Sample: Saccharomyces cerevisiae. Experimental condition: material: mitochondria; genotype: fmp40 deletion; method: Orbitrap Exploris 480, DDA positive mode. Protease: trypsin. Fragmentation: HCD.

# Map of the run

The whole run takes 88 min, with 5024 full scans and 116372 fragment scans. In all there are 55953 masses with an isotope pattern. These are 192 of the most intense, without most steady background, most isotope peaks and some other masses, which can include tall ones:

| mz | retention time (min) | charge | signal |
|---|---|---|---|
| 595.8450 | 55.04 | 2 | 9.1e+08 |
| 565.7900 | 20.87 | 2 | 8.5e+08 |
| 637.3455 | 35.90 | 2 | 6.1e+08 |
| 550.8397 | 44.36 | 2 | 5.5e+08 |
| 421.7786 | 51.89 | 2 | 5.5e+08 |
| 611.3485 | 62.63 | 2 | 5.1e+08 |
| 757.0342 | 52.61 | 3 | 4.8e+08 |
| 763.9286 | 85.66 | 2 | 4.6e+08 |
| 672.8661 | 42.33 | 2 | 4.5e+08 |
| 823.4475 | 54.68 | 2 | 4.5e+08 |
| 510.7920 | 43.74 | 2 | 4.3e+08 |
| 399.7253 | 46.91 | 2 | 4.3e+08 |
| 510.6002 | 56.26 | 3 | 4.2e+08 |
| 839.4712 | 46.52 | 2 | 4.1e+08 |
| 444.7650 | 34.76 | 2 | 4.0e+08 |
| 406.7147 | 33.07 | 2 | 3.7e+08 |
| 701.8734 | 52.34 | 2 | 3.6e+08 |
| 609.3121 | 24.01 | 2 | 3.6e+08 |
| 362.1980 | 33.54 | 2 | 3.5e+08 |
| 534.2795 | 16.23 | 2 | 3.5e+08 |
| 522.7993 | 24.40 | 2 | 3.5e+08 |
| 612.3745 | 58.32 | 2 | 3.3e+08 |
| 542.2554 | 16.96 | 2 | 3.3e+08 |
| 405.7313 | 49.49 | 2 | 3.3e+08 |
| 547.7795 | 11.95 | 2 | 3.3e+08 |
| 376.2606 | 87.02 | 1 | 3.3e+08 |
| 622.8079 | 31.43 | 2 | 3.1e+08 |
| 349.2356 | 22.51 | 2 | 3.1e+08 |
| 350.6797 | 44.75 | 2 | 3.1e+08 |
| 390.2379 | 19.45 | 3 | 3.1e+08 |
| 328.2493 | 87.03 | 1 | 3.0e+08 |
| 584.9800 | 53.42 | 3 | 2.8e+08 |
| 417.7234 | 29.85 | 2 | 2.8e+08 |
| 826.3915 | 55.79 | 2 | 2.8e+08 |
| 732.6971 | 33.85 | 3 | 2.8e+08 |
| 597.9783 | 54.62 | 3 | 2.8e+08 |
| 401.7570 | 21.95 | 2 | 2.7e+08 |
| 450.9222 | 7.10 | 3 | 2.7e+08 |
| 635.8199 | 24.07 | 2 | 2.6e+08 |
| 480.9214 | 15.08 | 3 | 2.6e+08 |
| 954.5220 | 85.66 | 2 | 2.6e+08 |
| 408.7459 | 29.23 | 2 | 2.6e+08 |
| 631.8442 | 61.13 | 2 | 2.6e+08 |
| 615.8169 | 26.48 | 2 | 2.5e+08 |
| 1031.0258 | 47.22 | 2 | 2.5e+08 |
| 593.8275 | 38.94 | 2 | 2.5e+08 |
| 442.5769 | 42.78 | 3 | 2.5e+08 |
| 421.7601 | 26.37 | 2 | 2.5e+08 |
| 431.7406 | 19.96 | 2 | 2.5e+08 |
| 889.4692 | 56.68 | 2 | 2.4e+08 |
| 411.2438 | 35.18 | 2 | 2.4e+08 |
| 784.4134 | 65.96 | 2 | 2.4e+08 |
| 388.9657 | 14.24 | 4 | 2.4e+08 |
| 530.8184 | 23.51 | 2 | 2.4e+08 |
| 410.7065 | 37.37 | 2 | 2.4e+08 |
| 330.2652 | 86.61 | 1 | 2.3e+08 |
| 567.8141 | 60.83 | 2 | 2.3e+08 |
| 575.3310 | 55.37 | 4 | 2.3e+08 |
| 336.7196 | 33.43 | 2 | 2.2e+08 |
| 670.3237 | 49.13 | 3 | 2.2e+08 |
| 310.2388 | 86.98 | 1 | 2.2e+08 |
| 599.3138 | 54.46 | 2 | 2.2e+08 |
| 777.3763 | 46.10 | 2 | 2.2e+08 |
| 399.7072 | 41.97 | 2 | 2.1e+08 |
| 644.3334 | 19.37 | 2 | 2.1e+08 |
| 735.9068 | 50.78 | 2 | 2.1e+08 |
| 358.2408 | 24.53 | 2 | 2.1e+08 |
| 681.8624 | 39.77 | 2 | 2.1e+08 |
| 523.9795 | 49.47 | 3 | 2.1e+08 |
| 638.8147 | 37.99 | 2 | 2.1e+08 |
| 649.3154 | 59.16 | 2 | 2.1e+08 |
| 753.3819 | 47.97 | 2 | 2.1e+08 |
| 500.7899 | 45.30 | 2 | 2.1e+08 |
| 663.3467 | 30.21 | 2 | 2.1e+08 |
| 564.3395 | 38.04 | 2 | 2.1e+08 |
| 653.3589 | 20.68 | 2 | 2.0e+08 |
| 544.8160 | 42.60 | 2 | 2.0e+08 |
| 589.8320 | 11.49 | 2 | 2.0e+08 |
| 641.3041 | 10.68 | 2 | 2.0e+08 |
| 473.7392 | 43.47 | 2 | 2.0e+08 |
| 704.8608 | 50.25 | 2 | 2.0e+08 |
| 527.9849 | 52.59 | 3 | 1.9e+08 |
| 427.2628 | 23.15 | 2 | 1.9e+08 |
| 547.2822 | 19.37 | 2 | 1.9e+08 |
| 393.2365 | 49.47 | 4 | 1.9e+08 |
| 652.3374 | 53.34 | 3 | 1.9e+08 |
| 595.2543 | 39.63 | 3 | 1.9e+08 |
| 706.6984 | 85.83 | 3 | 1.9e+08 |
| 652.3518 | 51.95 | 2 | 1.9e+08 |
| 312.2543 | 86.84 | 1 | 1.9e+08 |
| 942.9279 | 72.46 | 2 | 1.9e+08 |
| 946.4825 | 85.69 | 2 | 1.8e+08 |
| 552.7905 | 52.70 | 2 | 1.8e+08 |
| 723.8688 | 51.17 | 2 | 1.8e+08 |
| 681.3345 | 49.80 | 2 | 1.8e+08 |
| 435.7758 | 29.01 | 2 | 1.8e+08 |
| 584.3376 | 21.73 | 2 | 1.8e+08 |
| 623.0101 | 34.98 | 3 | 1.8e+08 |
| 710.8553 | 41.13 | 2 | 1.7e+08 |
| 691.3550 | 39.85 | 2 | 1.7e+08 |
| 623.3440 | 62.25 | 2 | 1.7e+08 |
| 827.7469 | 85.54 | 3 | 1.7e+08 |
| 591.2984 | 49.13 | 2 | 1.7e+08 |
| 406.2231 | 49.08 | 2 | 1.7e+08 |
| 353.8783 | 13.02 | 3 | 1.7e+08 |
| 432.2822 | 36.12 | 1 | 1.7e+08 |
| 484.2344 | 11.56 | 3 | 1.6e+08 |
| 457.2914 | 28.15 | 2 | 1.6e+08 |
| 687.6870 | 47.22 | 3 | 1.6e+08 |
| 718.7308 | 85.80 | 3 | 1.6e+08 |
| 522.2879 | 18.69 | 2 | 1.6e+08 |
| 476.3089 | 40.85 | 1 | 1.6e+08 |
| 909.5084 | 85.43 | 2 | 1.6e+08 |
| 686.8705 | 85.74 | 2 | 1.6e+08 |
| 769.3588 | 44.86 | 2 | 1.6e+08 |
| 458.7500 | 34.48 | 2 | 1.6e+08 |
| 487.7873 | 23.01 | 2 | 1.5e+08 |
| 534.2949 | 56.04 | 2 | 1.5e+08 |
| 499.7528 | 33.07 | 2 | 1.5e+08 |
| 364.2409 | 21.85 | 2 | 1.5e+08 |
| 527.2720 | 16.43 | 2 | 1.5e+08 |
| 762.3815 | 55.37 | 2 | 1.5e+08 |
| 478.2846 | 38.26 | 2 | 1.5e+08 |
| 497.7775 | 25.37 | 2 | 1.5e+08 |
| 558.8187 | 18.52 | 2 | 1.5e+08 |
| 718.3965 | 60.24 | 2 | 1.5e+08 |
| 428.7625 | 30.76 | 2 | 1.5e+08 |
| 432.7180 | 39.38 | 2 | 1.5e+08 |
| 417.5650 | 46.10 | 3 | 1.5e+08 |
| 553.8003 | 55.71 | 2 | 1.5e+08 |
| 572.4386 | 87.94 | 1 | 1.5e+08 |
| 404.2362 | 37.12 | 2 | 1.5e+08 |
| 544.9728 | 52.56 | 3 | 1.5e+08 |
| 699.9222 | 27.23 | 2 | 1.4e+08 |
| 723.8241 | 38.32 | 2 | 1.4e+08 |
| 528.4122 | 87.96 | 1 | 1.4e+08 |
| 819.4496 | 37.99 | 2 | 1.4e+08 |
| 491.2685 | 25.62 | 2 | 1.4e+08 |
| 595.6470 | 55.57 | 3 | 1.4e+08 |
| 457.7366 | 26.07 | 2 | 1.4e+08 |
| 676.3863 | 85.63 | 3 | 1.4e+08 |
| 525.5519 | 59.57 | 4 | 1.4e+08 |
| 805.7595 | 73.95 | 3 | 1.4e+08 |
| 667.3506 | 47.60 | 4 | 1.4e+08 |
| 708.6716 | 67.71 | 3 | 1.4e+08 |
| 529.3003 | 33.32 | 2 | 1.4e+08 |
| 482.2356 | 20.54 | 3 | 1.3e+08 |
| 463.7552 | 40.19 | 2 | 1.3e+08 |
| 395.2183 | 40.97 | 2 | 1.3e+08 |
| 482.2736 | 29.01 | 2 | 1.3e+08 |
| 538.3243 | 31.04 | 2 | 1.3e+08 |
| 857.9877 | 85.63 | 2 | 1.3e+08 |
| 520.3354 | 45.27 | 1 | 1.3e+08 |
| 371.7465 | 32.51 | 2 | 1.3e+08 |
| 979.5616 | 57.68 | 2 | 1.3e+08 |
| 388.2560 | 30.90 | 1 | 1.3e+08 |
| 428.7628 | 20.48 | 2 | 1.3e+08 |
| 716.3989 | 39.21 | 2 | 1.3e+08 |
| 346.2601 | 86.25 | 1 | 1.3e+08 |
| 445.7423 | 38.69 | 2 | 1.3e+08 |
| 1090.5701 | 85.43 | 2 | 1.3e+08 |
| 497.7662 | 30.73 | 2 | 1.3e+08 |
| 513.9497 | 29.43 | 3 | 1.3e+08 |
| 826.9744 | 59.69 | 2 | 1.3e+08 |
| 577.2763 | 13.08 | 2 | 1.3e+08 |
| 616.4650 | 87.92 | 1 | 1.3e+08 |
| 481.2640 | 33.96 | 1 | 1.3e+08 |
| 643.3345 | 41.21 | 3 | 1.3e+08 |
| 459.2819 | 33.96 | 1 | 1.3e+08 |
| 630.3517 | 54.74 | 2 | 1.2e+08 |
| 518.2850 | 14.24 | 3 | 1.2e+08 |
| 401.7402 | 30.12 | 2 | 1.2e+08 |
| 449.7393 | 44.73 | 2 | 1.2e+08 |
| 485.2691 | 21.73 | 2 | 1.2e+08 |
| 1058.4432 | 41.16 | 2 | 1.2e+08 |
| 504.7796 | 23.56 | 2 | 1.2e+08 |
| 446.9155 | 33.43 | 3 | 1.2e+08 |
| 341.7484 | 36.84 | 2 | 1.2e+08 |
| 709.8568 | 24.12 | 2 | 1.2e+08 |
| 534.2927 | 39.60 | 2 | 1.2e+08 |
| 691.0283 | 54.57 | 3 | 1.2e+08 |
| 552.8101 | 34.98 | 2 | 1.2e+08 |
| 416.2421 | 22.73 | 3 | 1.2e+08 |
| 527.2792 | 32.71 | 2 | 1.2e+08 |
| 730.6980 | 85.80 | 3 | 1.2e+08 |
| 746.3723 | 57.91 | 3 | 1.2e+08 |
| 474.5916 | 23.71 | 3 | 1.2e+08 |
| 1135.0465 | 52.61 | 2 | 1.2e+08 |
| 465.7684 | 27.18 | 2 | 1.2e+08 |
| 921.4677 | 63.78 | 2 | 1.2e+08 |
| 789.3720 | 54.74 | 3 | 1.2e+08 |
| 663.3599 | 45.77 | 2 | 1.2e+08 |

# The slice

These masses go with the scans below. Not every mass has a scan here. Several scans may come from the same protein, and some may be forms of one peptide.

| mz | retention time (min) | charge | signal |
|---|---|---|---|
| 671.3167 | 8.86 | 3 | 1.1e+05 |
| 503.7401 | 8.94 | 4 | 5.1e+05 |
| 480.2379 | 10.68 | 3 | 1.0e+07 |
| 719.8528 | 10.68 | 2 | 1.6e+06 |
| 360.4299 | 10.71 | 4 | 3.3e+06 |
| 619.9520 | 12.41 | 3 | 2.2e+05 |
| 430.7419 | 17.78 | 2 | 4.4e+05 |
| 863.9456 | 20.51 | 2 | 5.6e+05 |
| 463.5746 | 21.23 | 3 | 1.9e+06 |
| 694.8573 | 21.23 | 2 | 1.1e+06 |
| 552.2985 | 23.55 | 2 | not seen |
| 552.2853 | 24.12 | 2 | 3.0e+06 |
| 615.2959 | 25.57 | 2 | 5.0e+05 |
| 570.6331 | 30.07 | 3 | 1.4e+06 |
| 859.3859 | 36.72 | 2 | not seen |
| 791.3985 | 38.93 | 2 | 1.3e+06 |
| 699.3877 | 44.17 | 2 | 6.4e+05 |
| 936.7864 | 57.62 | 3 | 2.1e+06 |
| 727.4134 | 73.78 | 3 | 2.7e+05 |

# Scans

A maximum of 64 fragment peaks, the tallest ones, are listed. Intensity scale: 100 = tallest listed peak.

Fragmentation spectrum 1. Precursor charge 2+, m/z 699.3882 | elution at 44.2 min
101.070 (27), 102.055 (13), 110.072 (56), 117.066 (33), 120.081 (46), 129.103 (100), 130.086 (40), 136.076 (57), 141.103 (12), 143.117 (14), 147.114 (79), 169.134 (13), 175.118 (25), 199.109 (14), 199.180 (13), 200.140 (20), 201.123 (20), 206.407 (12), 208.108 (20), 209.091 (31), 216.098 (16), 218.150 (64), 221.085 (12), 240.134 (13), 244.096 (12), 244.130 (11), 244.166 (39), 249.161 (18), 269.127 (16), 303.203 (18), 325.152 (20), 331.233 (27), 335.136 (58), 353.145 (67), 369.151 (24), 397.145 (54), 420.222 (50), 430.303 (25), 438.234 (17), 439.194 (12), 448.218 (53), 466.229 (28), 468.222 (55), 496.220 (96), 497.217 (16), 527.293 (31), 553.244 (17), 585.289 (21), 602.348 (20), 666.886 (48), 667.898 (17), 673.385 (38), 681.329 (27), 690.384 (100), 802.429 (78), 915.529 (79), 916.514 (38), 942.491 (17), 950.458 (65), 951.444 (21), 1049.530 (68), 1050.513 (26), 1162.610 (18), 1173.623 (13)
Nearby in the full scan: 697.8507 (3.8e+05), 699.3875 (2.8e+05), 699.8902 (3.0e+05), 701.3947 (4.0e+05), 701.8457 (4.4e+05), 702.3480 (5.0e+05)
Peak identities: 101.070 [a1], 102.055 [immonium E], 129.103 [y1-18], 130.086 [y1-17], 147.114 [y1], 200.140 [y2-18], 201.123 [y2-17], 208.108 [b2-18], 209.091 [b2-17], 218.150 [y2], 331.233 [y3], 353.145 [b4-17], 430.303 [y4], 466.229 [b5-17], 602.348 [y6], 673.385 [y7], 690.384 [parent-18^2], 802.429 [y8], 915.529 [y9], 950.458 [b10-18], 951.444 [b10-17], 1049.530 [b11-18], 1050.513 [b11-17], 1162.610 [b12-18]
Leading candidate: QPGSIIEAGDVIAK [99%]

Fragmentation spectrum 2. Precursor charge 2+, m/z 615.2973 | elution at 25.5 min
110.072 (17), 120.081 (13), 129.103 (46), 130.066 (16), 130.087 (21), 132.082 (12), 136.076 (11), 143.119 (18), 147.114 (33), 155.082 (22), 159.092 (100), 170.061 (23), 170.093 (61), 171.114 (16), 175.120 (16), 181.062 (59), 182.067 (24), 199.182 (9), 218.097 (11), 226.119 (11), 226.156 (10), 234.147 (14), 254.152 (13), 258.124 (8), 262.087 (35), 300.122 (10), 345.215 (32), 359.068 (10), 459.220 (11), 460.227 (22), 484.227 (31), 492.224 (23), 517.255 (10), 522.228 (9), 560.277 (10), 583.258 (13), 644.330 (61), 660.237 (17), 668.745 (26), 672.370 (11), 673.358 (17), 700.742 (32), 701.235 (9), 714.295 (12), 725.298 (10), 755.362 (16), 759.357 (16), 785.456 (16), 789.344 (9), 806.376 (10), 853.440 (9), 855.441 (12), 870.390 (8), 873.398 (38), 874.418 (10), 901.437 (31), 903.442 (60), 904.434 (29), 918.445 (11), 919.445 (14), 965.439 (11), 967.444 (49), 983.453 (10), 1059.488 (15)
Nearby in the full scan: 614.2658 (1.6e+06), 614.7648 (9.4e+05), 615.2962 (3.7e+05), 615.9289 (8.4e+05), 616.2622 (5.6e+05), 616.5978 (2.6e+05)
Peak identities: 129.103 [y1-18], 130.087 [y1-17], 143.119 [a2], 147.114 [y1], 159.092 [immonium W], 171.114 [b2], 300.122 [internal DPS], 345.215 [y3], 644.330 [y6], 759.357 [y7], 873.398 [y8], 1059.488 [y9]
Leading candidate: VAWNDPSDPTK [99%]

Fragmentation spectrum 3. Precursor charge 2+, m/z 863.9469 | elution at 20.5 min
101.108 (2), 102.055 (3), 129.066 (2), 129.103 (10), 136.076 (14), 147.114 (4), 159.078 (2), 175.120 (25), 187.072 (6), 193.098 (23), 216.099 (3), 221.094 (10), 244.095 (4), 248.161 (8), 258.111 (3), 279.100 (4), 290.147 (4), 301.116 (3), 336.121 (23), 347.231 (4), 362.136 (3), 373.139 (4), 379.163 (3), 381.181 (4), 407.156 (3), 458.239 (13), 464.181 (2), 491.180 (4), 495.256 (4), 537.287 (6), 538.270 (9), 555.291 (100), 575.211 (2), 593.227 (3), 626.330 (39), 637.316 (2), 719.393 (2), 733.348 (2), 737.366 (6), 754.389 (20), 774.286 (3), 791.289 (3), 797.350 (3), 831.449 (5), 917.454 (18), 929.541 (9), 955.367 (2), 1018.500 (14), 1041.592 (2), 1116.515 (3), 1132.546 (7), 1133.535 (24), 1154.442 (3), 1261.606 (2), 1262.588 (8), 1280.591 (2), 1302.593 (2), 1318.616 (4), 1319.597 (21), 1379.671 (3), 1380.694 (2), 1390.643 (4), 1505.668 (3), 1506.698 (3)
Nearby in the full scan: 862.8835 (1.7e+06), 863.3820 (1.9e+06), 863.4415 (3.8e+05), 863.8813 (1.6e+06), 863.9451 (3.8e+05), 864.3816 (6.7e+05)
Peak identities: 101.108 [a1], 102.055 [immonium E], 129.103 [y1-18], 136.076 [immonium Y], 147.114 [y1], 248.161 [y2], 347.231 [y3], 719.393 [y7], 797.350 [b6], 831.449 [parent-64^2], 929.541 [y9], 1133.535 [b10-18], 1262.588 [b11-18], 1280.591 [b11], 1379.671 [b12]
Leading candidate: KYETM[Oxidation]QPLSGEVVTK with an M+1 precursor [75%]

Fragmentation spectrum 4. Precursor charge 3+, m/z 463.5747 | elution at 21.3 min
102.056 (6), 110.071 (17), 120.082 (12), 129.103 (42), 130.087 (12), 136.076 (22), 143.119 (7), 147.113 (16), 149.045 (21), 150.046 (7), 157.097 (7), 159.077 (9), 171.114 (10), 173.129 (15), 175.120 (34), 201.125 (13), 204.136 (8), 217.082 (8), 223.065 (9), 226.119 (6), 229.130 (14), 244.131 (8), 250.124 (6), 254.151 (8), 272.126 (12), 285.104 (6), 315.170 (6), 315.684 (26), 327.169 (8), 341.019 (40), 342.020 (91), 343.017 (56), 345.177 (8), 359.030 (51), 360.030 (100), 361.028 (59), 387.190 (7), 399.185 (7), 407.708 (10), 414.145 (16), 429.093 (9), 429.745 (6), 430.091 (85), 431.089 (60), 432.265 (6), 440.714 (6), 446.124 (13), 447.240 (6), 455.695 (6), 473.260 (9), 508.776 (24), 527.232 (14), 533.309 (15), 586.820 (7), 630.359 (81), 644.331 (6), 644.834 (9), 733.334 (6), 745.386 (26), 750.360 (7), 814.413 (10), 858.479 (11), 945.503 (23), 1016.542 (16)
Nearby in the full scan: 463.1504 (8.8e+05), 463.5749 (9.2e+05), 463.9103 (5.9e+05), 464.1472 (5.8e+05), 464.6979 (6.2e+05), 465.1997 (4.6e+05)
Peak identities: 102.056 [immonium E], 175.120 [y1], 217.082 [b2], 272.126 [internal N[Deamidated]GV], 315.170 [internal GVAS], 315.684 [y5^2], 387.190 [internal ASLD], 429.745 [y7^2], 432.265 [y3], 473.260 [y8^2], 508.776 [y9^2], 533.309 [y4], 586.820 [y11^2], 630.359 [y5], 644.331 [b7], 745.386 [y6], 858.479 [y7], 945.503 [y8], 1016.542 [y9]
Leading candidate: TN[Deamidated]GVASLDPTKER [99%]

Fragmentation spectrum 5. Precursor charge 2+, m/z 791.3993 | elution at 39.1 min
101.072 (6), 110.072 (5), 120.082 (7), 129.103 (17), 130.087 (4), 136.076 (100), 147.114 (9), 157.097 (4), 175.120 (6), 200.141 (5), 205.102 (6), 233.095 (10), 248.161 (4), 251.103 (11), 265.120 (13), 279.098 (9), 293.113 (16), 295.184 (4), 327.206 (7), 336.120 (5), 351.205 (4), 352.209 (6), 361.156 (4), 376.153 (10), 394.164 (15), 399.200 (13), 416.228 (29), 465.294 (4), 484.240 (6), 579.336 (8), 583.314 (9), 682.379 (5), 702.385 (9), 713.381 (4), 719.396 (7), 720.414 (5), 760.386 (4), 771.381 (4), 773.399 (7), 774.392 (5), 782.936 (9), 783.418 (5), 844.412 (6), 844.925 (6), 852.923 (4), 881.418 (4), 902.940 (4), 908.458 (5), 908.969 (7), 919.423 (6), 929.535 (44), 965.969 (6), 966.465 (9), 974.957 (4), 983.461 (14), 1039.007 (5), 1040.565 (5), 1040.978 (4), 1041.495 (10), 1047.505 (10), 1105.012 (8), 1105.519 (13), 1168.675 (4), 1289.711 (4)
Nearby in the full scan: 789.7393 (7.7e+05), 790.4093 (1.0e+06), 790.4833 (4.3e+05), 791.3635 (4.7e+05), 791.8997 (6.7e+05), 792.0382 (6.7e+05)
Peak identities: 101.072 [immonium Q], 129.103 [y1-18], 130.087 [y1-17], 136.076 [immonium Y], 147.114 [y1], 248.161 [y2], 265.120 [a2], 293.113 [b2], 361.156 [internal TMQ], 376.153 [b3-18], 394.164 [b3], 484.240 [internal PLSGE], 583.314 [internal PLSGEV], 719.396 [y7], 929.535 [y9], 1040.565 [y10-17]
Leading candidate: YETMQPLSGEVVTK [90%]

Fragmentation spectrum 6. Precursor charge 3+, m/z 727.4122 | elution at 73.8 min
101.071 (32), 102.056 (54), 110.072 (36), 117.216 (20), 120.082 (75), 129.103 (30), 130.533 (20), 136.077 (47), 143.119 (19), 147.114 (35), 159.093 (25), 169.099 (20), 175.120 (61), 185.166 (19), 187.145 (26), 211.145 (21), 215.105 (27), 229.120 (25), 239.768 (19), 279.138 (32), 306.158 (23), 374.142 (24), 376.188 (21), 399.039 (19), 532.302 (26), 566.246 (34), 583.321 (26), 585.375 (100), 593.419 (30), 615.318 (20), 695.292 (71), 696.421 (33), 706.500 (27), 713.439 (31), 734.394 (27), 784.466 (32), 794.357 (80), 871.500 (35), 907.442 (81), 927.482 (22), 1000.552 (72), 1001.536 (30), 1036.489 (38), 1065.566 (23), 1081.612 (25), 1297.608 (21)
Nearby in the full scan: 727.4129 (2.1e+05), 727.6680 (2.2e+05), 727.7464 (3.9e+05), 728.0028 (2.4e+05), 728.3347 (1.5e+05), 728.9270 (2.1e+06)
Peak identities: 101.071 [immonium Q], 102.056 [immonium E], 120.082 [immonium F], 175.120 [y1], 211.145 [b2], 583.321 [b5], 585.375 [y5], 696.421 [b6], 713.439 [y6], 734.394 [y14-17^2], 784.466 [y7], 871.500 [y8], 1000.552 [y9], 1081.612 [b10]
Leading candidate: LPPQFIGLNTVESAQPSILR [99%]

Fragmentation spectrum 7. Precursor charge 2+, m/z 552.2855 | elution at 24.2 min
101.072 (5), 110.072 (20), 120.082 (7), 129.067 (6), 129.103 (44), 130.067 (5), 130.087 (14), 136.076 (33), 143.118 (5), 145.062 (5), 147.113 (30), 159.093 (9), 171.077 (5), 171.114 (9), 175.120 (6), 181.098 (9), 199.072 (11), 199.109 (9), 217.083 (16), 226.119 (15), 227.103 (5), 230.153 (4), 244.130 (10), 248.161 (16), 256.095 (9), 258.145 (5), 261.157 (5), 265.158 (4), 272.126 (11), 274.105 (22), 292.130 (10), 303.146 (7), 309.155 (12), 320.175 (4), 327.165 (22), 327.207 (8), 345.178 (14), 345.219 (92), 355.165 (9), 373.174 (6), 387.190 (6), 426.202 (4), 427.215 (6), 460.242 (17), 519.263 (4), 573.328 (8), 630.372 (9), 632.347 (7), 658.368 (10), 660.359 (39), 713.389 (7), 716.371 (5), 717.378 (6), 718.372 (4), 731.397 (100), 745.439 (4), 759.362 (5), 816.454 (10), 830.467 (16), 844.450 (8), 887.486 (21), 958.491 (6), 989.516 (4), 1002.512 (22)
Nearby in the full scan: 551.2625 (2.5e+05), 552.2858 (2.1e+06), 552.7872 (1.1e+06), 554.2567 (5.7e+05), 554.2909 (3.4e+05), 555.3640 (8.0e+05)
Relative to scan 4, this peptide measures about 285.15 Da lighter. Shared peaks include that scan's b2. Moved by the same mass: that scan's y4 to 248.161 (y2 here), y5 to 345.219 (y3 here), y6 to 460.242 (y4 here), y7 to 573.328 (y5 here), y8 to 660.359 (y6 here).
Peak identities: 129.103 [y1-18], 130.087 [y1-17], 143.118 [internal VA-28], 147.113 [y1], 171.114 [internal VA], 181.098 [internal PT-18], 199.072 [b2-18], 199.109 [internal PT], 217.083 [b2], 230.153 [y2-18], 248.161 [y2], 256.095 [b3-18], 258.145 [internal VAS], 272.126 [internal N[Deamidated]GV], 274.105 [b3], 327.207 [y3-18], 345.178 [a4], 345.219 [y3], 355.165 [b4-18], 373.174 [b4], 387.190 [internal ASLD], 426.202 [b5-18], 460.242 [y4], 573.328 [y5], 660.359 [y6], 713.389 [y7-18], 731.397 [y7], 759.362 [b8], 830.467 [y8], 887.486 [y9], 1002.512 [y10]
Leading candidate: TN[Deamidated]GVASLDPTK [99%]

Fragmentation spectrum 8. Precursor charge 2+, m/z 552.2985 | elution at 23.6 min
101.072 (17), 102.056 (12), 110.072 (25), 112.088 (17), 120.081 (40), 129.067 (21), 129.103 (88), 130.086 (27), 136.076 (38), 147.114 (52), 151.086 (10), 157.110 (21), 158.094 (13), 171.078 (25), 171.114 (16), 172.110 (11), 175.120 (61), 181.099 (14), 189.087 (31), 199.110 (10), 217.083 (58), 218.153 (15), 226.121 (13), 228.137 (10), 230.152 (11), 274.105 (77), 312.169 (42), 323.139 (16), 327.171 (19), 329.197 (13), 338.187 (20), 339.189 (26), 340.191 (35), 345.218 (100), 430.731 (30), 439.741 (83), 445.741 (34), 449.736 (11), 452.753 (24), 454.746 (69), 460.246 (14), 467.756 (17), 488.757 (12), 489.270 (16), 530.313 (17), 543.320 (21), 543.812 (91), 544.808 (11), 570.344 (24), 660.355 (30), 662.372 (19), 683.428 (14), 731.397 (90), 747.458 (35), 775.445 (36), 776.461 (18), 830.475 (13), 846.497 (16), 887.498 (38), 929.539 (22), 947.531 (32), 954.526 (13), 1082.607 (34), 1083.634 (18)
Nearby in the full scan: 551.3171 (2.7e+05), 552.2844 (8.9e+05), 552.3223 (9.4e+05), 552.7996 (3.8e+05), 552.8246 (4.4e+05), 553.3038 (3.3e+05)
Same precursor as scan 7. Recurring here: that scan's b3, y1, y3, y4, y6, y7, y8 and y9.
Peak identities: 129.103 [y1-18], 130.086 [y1-17], 147.114 [y1], 189.087 [a2], 217.083 [b2], 228.137 [internal GVA], 230.152 [y2-18], 274.105 [b3], 345.218 [y3], 460.246 [y4], 660.355 [y6], 731.397 [y7], 830.475 [y8], 887.498 [y9]
Leading candidate: TN[Deamidated]GVASLDPTK [90%]

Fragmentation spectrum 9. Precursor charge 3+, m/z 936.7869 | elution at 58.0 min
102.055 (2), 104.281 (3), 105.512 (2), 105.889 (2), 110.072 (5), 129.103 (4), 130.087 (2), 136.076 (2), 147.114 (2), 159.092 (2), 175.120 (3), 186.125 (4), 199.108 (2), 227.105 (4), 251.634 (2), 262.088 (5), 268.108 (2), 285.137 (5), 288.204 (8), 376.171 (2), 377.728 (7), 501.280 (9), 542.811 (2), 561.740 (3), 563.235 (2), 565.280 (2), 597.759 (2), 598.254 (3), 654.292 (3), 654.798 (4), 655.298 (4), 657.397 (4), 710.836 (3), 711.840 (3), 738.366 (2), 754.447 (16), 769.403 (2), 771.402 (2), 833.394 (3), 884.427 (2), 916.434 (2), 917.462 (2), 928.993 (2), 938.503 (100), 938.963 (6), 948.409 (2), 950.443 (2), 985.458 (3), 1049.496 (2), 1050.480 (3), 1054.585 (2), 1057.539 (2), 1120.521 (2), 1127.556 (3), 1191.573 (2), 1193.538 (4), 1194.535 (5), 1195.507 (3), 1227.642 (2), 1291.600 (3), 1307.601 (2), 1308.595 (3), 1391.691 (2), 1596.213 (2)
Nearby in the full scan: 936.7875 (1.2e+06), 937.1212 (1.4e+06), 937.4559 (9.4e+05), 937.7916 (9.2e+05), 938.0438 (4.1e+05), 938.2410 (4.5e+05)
Peak identities: no assignments
Leading candidate: unassigned

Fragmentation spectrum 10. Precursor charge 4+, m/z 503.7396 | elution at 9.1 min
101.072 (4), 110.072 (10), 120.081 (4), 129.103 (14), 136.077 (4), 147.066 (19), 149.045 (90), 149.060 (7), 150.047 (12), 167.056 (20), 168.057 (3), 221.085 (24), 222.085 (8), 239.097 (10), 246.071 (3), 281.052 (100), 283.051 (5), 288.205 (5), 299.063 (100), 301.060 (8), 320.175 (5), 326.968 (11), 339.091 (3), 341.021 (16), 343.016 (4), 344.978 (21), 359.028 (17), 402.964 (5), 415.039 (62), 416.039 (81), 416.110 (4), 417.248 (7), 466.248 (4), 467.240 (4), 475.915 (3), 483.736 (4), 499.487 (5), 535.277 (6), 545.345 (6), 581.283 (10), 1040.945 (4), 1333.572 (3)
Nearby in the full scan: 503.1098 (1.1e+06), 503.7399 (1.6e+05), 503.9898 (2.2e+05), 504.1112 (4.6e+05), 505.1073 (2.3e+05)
Peak identities: 101.072 [immonium Q], 110.072 [immonium H], 120.081 [immonium F], 136.077 [immonium Y], 288.205 [y2], 320.175 [b2], 417.248 [y3], 466.248 [y7^2], 467.240 [b3], 499.487 [parent-17^4], 545.345 [y4], 581.283 [b4]
Leading candidate: RYFNM[Oxidation]SEHEEQKELR [90%]

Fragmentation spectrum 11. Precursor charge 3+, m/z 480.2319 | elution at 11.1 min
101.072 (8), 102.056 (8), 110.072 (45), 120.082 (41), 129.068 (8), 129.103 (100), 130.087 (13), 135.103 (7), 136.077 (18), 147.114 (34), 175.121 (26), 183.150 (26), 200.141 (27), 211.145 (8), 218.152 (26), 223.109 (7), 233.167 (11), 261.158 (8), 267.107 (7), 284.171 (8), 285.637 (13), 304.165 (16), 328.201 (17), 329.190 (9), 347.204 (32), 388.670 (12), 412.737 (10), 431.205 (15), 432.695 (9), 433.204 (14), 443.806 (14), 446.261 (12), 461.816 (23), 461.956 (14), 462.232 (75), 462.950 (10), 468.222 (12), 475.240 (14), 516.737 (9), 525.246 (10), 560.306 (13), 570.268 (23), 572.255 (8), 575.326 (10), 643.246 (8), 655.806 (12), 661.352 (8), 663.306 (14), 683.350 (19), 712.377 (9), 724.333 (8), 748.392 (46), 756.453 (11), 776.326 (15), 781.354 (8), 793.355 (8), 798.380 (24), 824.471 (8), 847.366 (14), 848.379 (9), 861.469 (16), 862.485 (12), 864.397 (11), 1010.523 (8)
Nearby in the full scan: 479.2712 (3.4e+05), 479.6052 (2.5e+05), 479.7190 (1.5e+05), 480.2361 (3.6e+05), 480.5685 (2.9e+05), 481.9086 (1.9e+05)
Peak identities: 102.056 [immonium E], 110.072 [immonium H], 120.082 [immonium F], 175.121 [y1], 233.167 [a2], 261.158 [b2], 285.637 [y4^2], 304.165 [y2], 433.204 [y3], 468.222 [y7^2], 516.737 [y8-17^2], 525.246 [y8^2], 570.268 [y4], 663.306 [y10^2], 683.350 [y5], 781.354 [y6-17], 798.380 [y6]
Leading candidate: IFENHDIHEER [99%]

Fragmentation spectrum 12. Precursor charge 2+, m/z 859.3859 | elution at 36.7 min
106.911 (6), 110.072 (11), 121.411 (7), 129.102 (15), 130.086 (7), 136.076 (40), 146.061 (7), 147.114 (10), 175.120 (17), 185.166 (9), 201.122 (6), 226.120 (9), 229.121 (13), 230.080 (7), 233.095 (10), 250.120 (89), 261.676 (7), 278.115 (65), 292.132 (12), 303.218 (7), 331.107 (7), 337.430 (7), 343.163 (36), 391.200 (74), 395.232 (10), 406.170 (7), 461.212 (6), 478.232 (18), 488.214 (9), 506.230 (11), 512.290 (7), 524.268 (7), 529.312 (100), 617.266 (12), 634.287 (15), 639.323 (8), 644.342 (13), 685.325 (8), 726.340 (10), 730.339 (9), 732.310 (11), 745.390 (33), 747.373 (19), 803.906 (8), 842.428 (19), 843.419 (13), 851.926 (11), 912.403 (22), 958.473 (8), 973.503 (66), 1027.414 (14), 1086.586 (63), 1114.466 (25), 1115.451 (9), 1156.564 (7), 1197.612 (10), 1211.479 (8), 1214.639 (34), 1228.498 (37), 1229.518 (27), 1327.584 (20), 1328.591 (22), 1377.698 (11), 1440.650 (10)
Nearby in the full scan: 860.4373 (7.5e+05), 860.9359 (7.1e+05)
Peak identities: 129.102 [y1-18], 130.086 [y1-17], 136.076 [immonium Y], 147.114 [y1], 250.120 [a2], 278.115 [b2], 391.200 [b3], 395.232 [y3], 524.268 [y4], 726.340 [y6], 912.403 [y8], 1027.414 [y9], 1114.466 [y10], 1211.479 [y11-17], 1228.498 [y11], 1327.584 [y12], 1328.591 [y12 isotope], 1440.650 [y13]
Leading candidate: NYLVNSDGESDEFTK [99%]

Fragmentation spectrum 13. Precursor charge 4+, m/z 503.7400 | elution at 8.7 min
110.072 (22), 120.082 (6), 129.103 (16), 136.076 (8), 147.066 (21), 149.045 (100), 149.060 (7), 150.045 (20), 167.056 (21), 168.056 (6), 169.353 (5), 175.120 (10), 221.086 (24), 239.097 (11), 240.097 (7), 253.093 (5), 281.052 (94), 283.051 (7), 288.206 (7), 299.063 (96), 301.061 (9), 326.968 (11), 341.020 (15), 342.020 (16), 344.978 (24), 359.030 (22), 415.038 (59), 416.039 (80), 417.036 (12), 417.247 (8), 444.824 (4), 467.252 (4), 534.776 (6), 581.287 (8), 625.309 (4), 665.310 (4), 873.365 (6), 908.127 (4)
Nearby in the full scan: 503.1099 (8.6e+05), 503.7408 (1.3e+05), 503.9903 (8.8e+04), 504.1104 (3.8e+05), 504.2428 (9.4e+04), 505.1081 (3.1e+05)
The same precursor as scan 10 and at about the same time. Recurring here: scan 10's b4, y2 and y3.
Peak identities: 110.072 [immonium H], 120.082 [immonium F], 136.076 [immonium Y], 175.120 [y1], 288.206 [y2], 417.247 [y3], 467.252 [b3], 534.776 [y8^2], 581.287 [b4]
Leading candidate: RYFNM[Oxidation]SEHEEQKELR [90%]

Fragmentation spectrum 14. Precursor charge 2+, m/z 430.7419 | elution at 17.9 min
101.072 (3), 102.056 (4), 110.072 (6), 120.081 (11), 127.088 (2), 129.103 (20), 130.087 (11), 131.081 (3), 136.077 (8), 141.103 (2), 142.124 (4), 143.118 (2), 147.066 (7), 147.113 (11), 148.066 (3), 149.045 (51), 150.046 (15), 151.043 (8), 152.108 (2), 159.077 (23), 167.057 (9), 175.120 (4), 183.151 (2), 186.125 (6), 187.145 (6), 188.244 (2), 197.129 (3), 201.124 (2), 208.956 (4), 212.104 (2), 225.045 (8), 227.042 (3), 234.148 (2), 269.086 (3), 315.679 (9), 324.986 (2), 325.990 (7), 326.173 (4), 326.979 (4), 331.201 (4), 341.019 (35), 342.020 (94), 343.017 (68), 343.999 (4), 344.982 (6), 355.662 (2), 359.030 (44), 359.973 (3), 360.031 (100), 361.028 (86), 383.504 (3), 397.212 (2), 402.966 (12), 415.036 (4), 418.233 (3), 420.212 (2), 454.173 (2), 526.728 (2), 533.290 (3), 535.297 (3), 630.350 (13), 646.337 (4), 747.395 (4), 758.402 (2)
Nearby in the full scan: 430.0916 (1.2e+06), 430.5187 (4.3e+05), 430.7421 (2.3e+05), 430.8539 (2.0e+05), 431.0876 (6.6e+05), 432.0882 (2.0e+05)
Peak identities: 129.103 [y1-18], 130.087 [y1-17], 147.113 [y1], 187.145 [a2], 197.129 [b2-18], 234.148 [y2], 331.201 [y3], 418.233 [y4], 646.337 [y6], 747.395 [y7]
Leading candidate: LTLDSPSK [90%]

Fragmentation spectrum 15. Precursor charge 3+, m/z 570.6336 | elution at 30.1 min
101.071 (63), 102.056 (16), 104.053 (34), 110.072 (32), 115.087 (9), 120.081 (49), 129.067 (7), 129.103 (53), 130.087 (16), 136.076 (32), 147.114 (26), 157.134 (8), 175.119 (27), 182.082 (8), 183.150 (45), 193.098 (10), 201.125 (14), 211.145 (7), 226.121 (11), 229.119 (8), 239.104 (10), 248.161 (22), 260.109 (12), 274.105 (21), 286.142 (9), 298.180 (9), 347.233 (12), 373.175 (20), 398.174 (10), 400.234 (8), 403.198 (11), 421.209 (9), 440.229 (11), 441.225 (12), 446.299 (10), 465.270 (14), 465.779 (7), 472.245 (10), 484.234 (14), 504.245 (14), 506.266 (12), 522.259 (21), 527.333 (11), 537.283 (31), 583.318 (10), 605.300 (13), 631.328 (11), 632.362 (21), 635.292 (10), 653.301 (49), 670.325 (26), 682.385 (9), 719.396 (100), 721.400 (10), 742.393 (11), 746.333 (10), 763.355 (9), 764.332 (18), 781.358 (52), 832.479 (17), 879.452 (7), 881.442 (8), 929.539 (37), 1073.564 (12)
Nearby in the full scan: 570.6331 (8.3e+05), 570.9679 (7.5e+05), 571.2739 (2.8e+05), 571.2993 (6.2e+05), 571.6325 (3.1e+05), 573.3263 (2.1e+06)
Relative to scan 5, the neutral mass is about 128.09 Da heavier. Recurring here: that scan's y1, y2, y7 and y9. Moved by the same mass: scan 5's b2 to 421.209 (b3 here), b3 to 522.259 (b4 here).
Peak identities: 101.071 [immonium Q], 102.056 [immonium E], 104.053 [immonium M], 129.103 [y1-18], 130.087 [y1-17], 136.076 [immonium Y], 147.114 [y1], 183.150 [internal PL-28], 201.125 [internal LS], 211.145 [internal PL], 226.121 [internal QP], 229.119 [internal EV], 248.161 [y2], 260.109 [internal MQ], 274.105 [internal SGE], 286.142 [internal GEV], 347.233 [y3], 373.175 [internal SGEV], 403.198 [b3-18], 421.209 [b3], 446.299 [y4], 465.270 [y9^2], 504.245 [b4-18], 522.259 [b4], 632.362 [y6], 635.292 [b5-18], 653.301 [b5], 719.396 [y7], 763.355 [b6-18], 764.332 [b6-17], 781.358 [b6], 832.479 [y8], 929.539 [y9]
Leading candidate: KYETMQPLSGEVVTK [99%]

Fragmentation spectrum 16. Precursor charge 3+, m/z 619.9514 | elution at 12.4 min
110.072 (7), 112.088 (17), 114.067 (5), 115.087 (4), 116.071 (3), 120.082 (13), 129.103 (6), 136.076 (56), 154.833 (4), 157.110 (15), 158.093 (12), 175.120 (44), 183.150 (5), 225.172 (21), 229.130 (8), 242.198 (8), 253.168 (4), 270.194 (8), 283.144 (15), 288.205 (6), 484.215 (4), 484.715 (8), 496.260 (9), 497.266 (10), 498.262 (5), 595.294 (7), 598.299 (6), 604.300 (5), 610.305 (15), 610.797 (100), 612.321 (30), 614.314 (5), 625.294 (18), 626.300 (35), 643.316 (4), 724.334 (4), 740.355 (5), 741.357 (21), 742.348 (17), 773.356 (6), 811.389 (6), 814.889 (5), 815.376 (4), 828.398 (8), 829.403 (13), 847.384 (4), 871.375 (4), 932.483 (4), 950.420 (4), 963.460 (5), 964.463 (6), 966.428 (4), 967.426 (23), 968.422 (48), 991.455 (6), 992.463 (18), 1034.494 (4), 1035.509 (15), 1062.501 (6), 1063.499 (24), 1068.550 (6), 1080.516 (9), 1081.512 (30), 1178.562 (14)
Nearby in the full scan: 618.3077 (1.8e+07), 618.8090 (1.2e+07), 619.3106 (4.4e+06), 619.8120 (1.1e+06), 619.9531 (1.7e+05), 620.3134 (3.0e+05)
Peak identities: 110.072 [immonium H], 112.088 [immonium R-17], 120.082 [immonium F], 136.076 [immonium Y], 157.110 [y1-18], 158.093 [y1-17], 175.120 [y1], 270.194 [y2-18], 283.144 [a2], 288.205 [y2], 741.357 [y12-64^2], 773.356 [y12^2], 1068.550 [y8]
Leading candidate: YFNM[Oxidation]SEHEEQKELR with an M+2 precursor [30%]

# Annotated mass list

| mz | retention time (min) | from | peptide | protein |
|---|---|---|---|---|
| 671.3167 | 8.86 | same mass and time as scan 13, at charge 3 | RYFNM[Oxidation]SEHEEQKELR | PET117 |
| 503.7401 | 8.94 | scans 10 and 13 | RYFNM[Oxidation]SEHEEQKELR | PET117 |
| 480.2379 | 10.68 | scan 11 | IFENHDIHEER | HFA1 |
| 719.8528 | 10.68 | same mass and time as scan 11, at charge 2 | IFENHDIHEER | HFA1 |
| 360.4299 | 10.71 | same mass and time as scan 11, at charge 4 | IFENHDIHEER | HFA1 |
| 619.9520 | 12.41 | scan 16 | YFNM[Oxidation]SEHEEQKELR with an M+2 precursor (only a guess) | PET117, if the peptide is right |
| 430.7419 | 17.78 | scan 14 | LTLDSPSK | HFA1 |
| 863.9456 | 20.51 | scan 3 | KYETM[Oxidation]QPLSGEVVTK with an M+1 precursor (uncertain) | PET117, if the peptide is right |
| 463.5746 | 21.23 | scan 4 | TN[Deamidated]GVASLDPTKER | PET117 |
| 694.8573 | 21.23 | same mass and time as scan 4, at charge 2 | TN[Deamidated]GVASLDPTKER | PET117 |
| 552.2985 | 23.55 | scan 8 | TN[Deamidated]GVASLDPTK | PET117 |
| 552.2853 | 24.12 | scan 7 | TN[Deamidated]GVASLDPTK | PET117 |
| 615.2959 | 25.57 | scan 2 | VAWNDPSDPTK | HFA1 |
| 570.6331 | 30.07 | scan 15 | KYETMQPLSGEVVTK | PET117 |
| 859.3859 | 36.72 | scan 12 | NYLVNSDGESDEFTK | HFA1 |
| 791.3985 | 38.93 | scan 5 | YETMQPLSGEVVTK | PET117 |
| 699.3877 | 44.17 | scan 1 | QPGSIIEAGDVIAK | HFA1 |
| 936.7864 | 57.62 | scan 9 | unknown | - |
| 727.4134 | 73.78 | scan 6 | LPPQFIGLNTVESAQPSILR | HFA1 |

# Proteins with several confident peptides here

- Scans 1, 2, 6, 11, 12 and 14: 6 peptides of Acetyl-CoA carboxylase, mitochondrial (HFA1, P32874). These scans cover residues 104-123, 822-843, 1002-1012, 1201-1215 and 1686-1696 of its 2273 residues.
- Scans 4, 5, 7, 8, 10, 13 and 15: 5 peptides of Protein PET117, mitochondrial (PET117, Q02771). These scans cover residues 53-65, 67-81 and 83-97 of its 107 residues. Scans 3 and 16 may belong here too.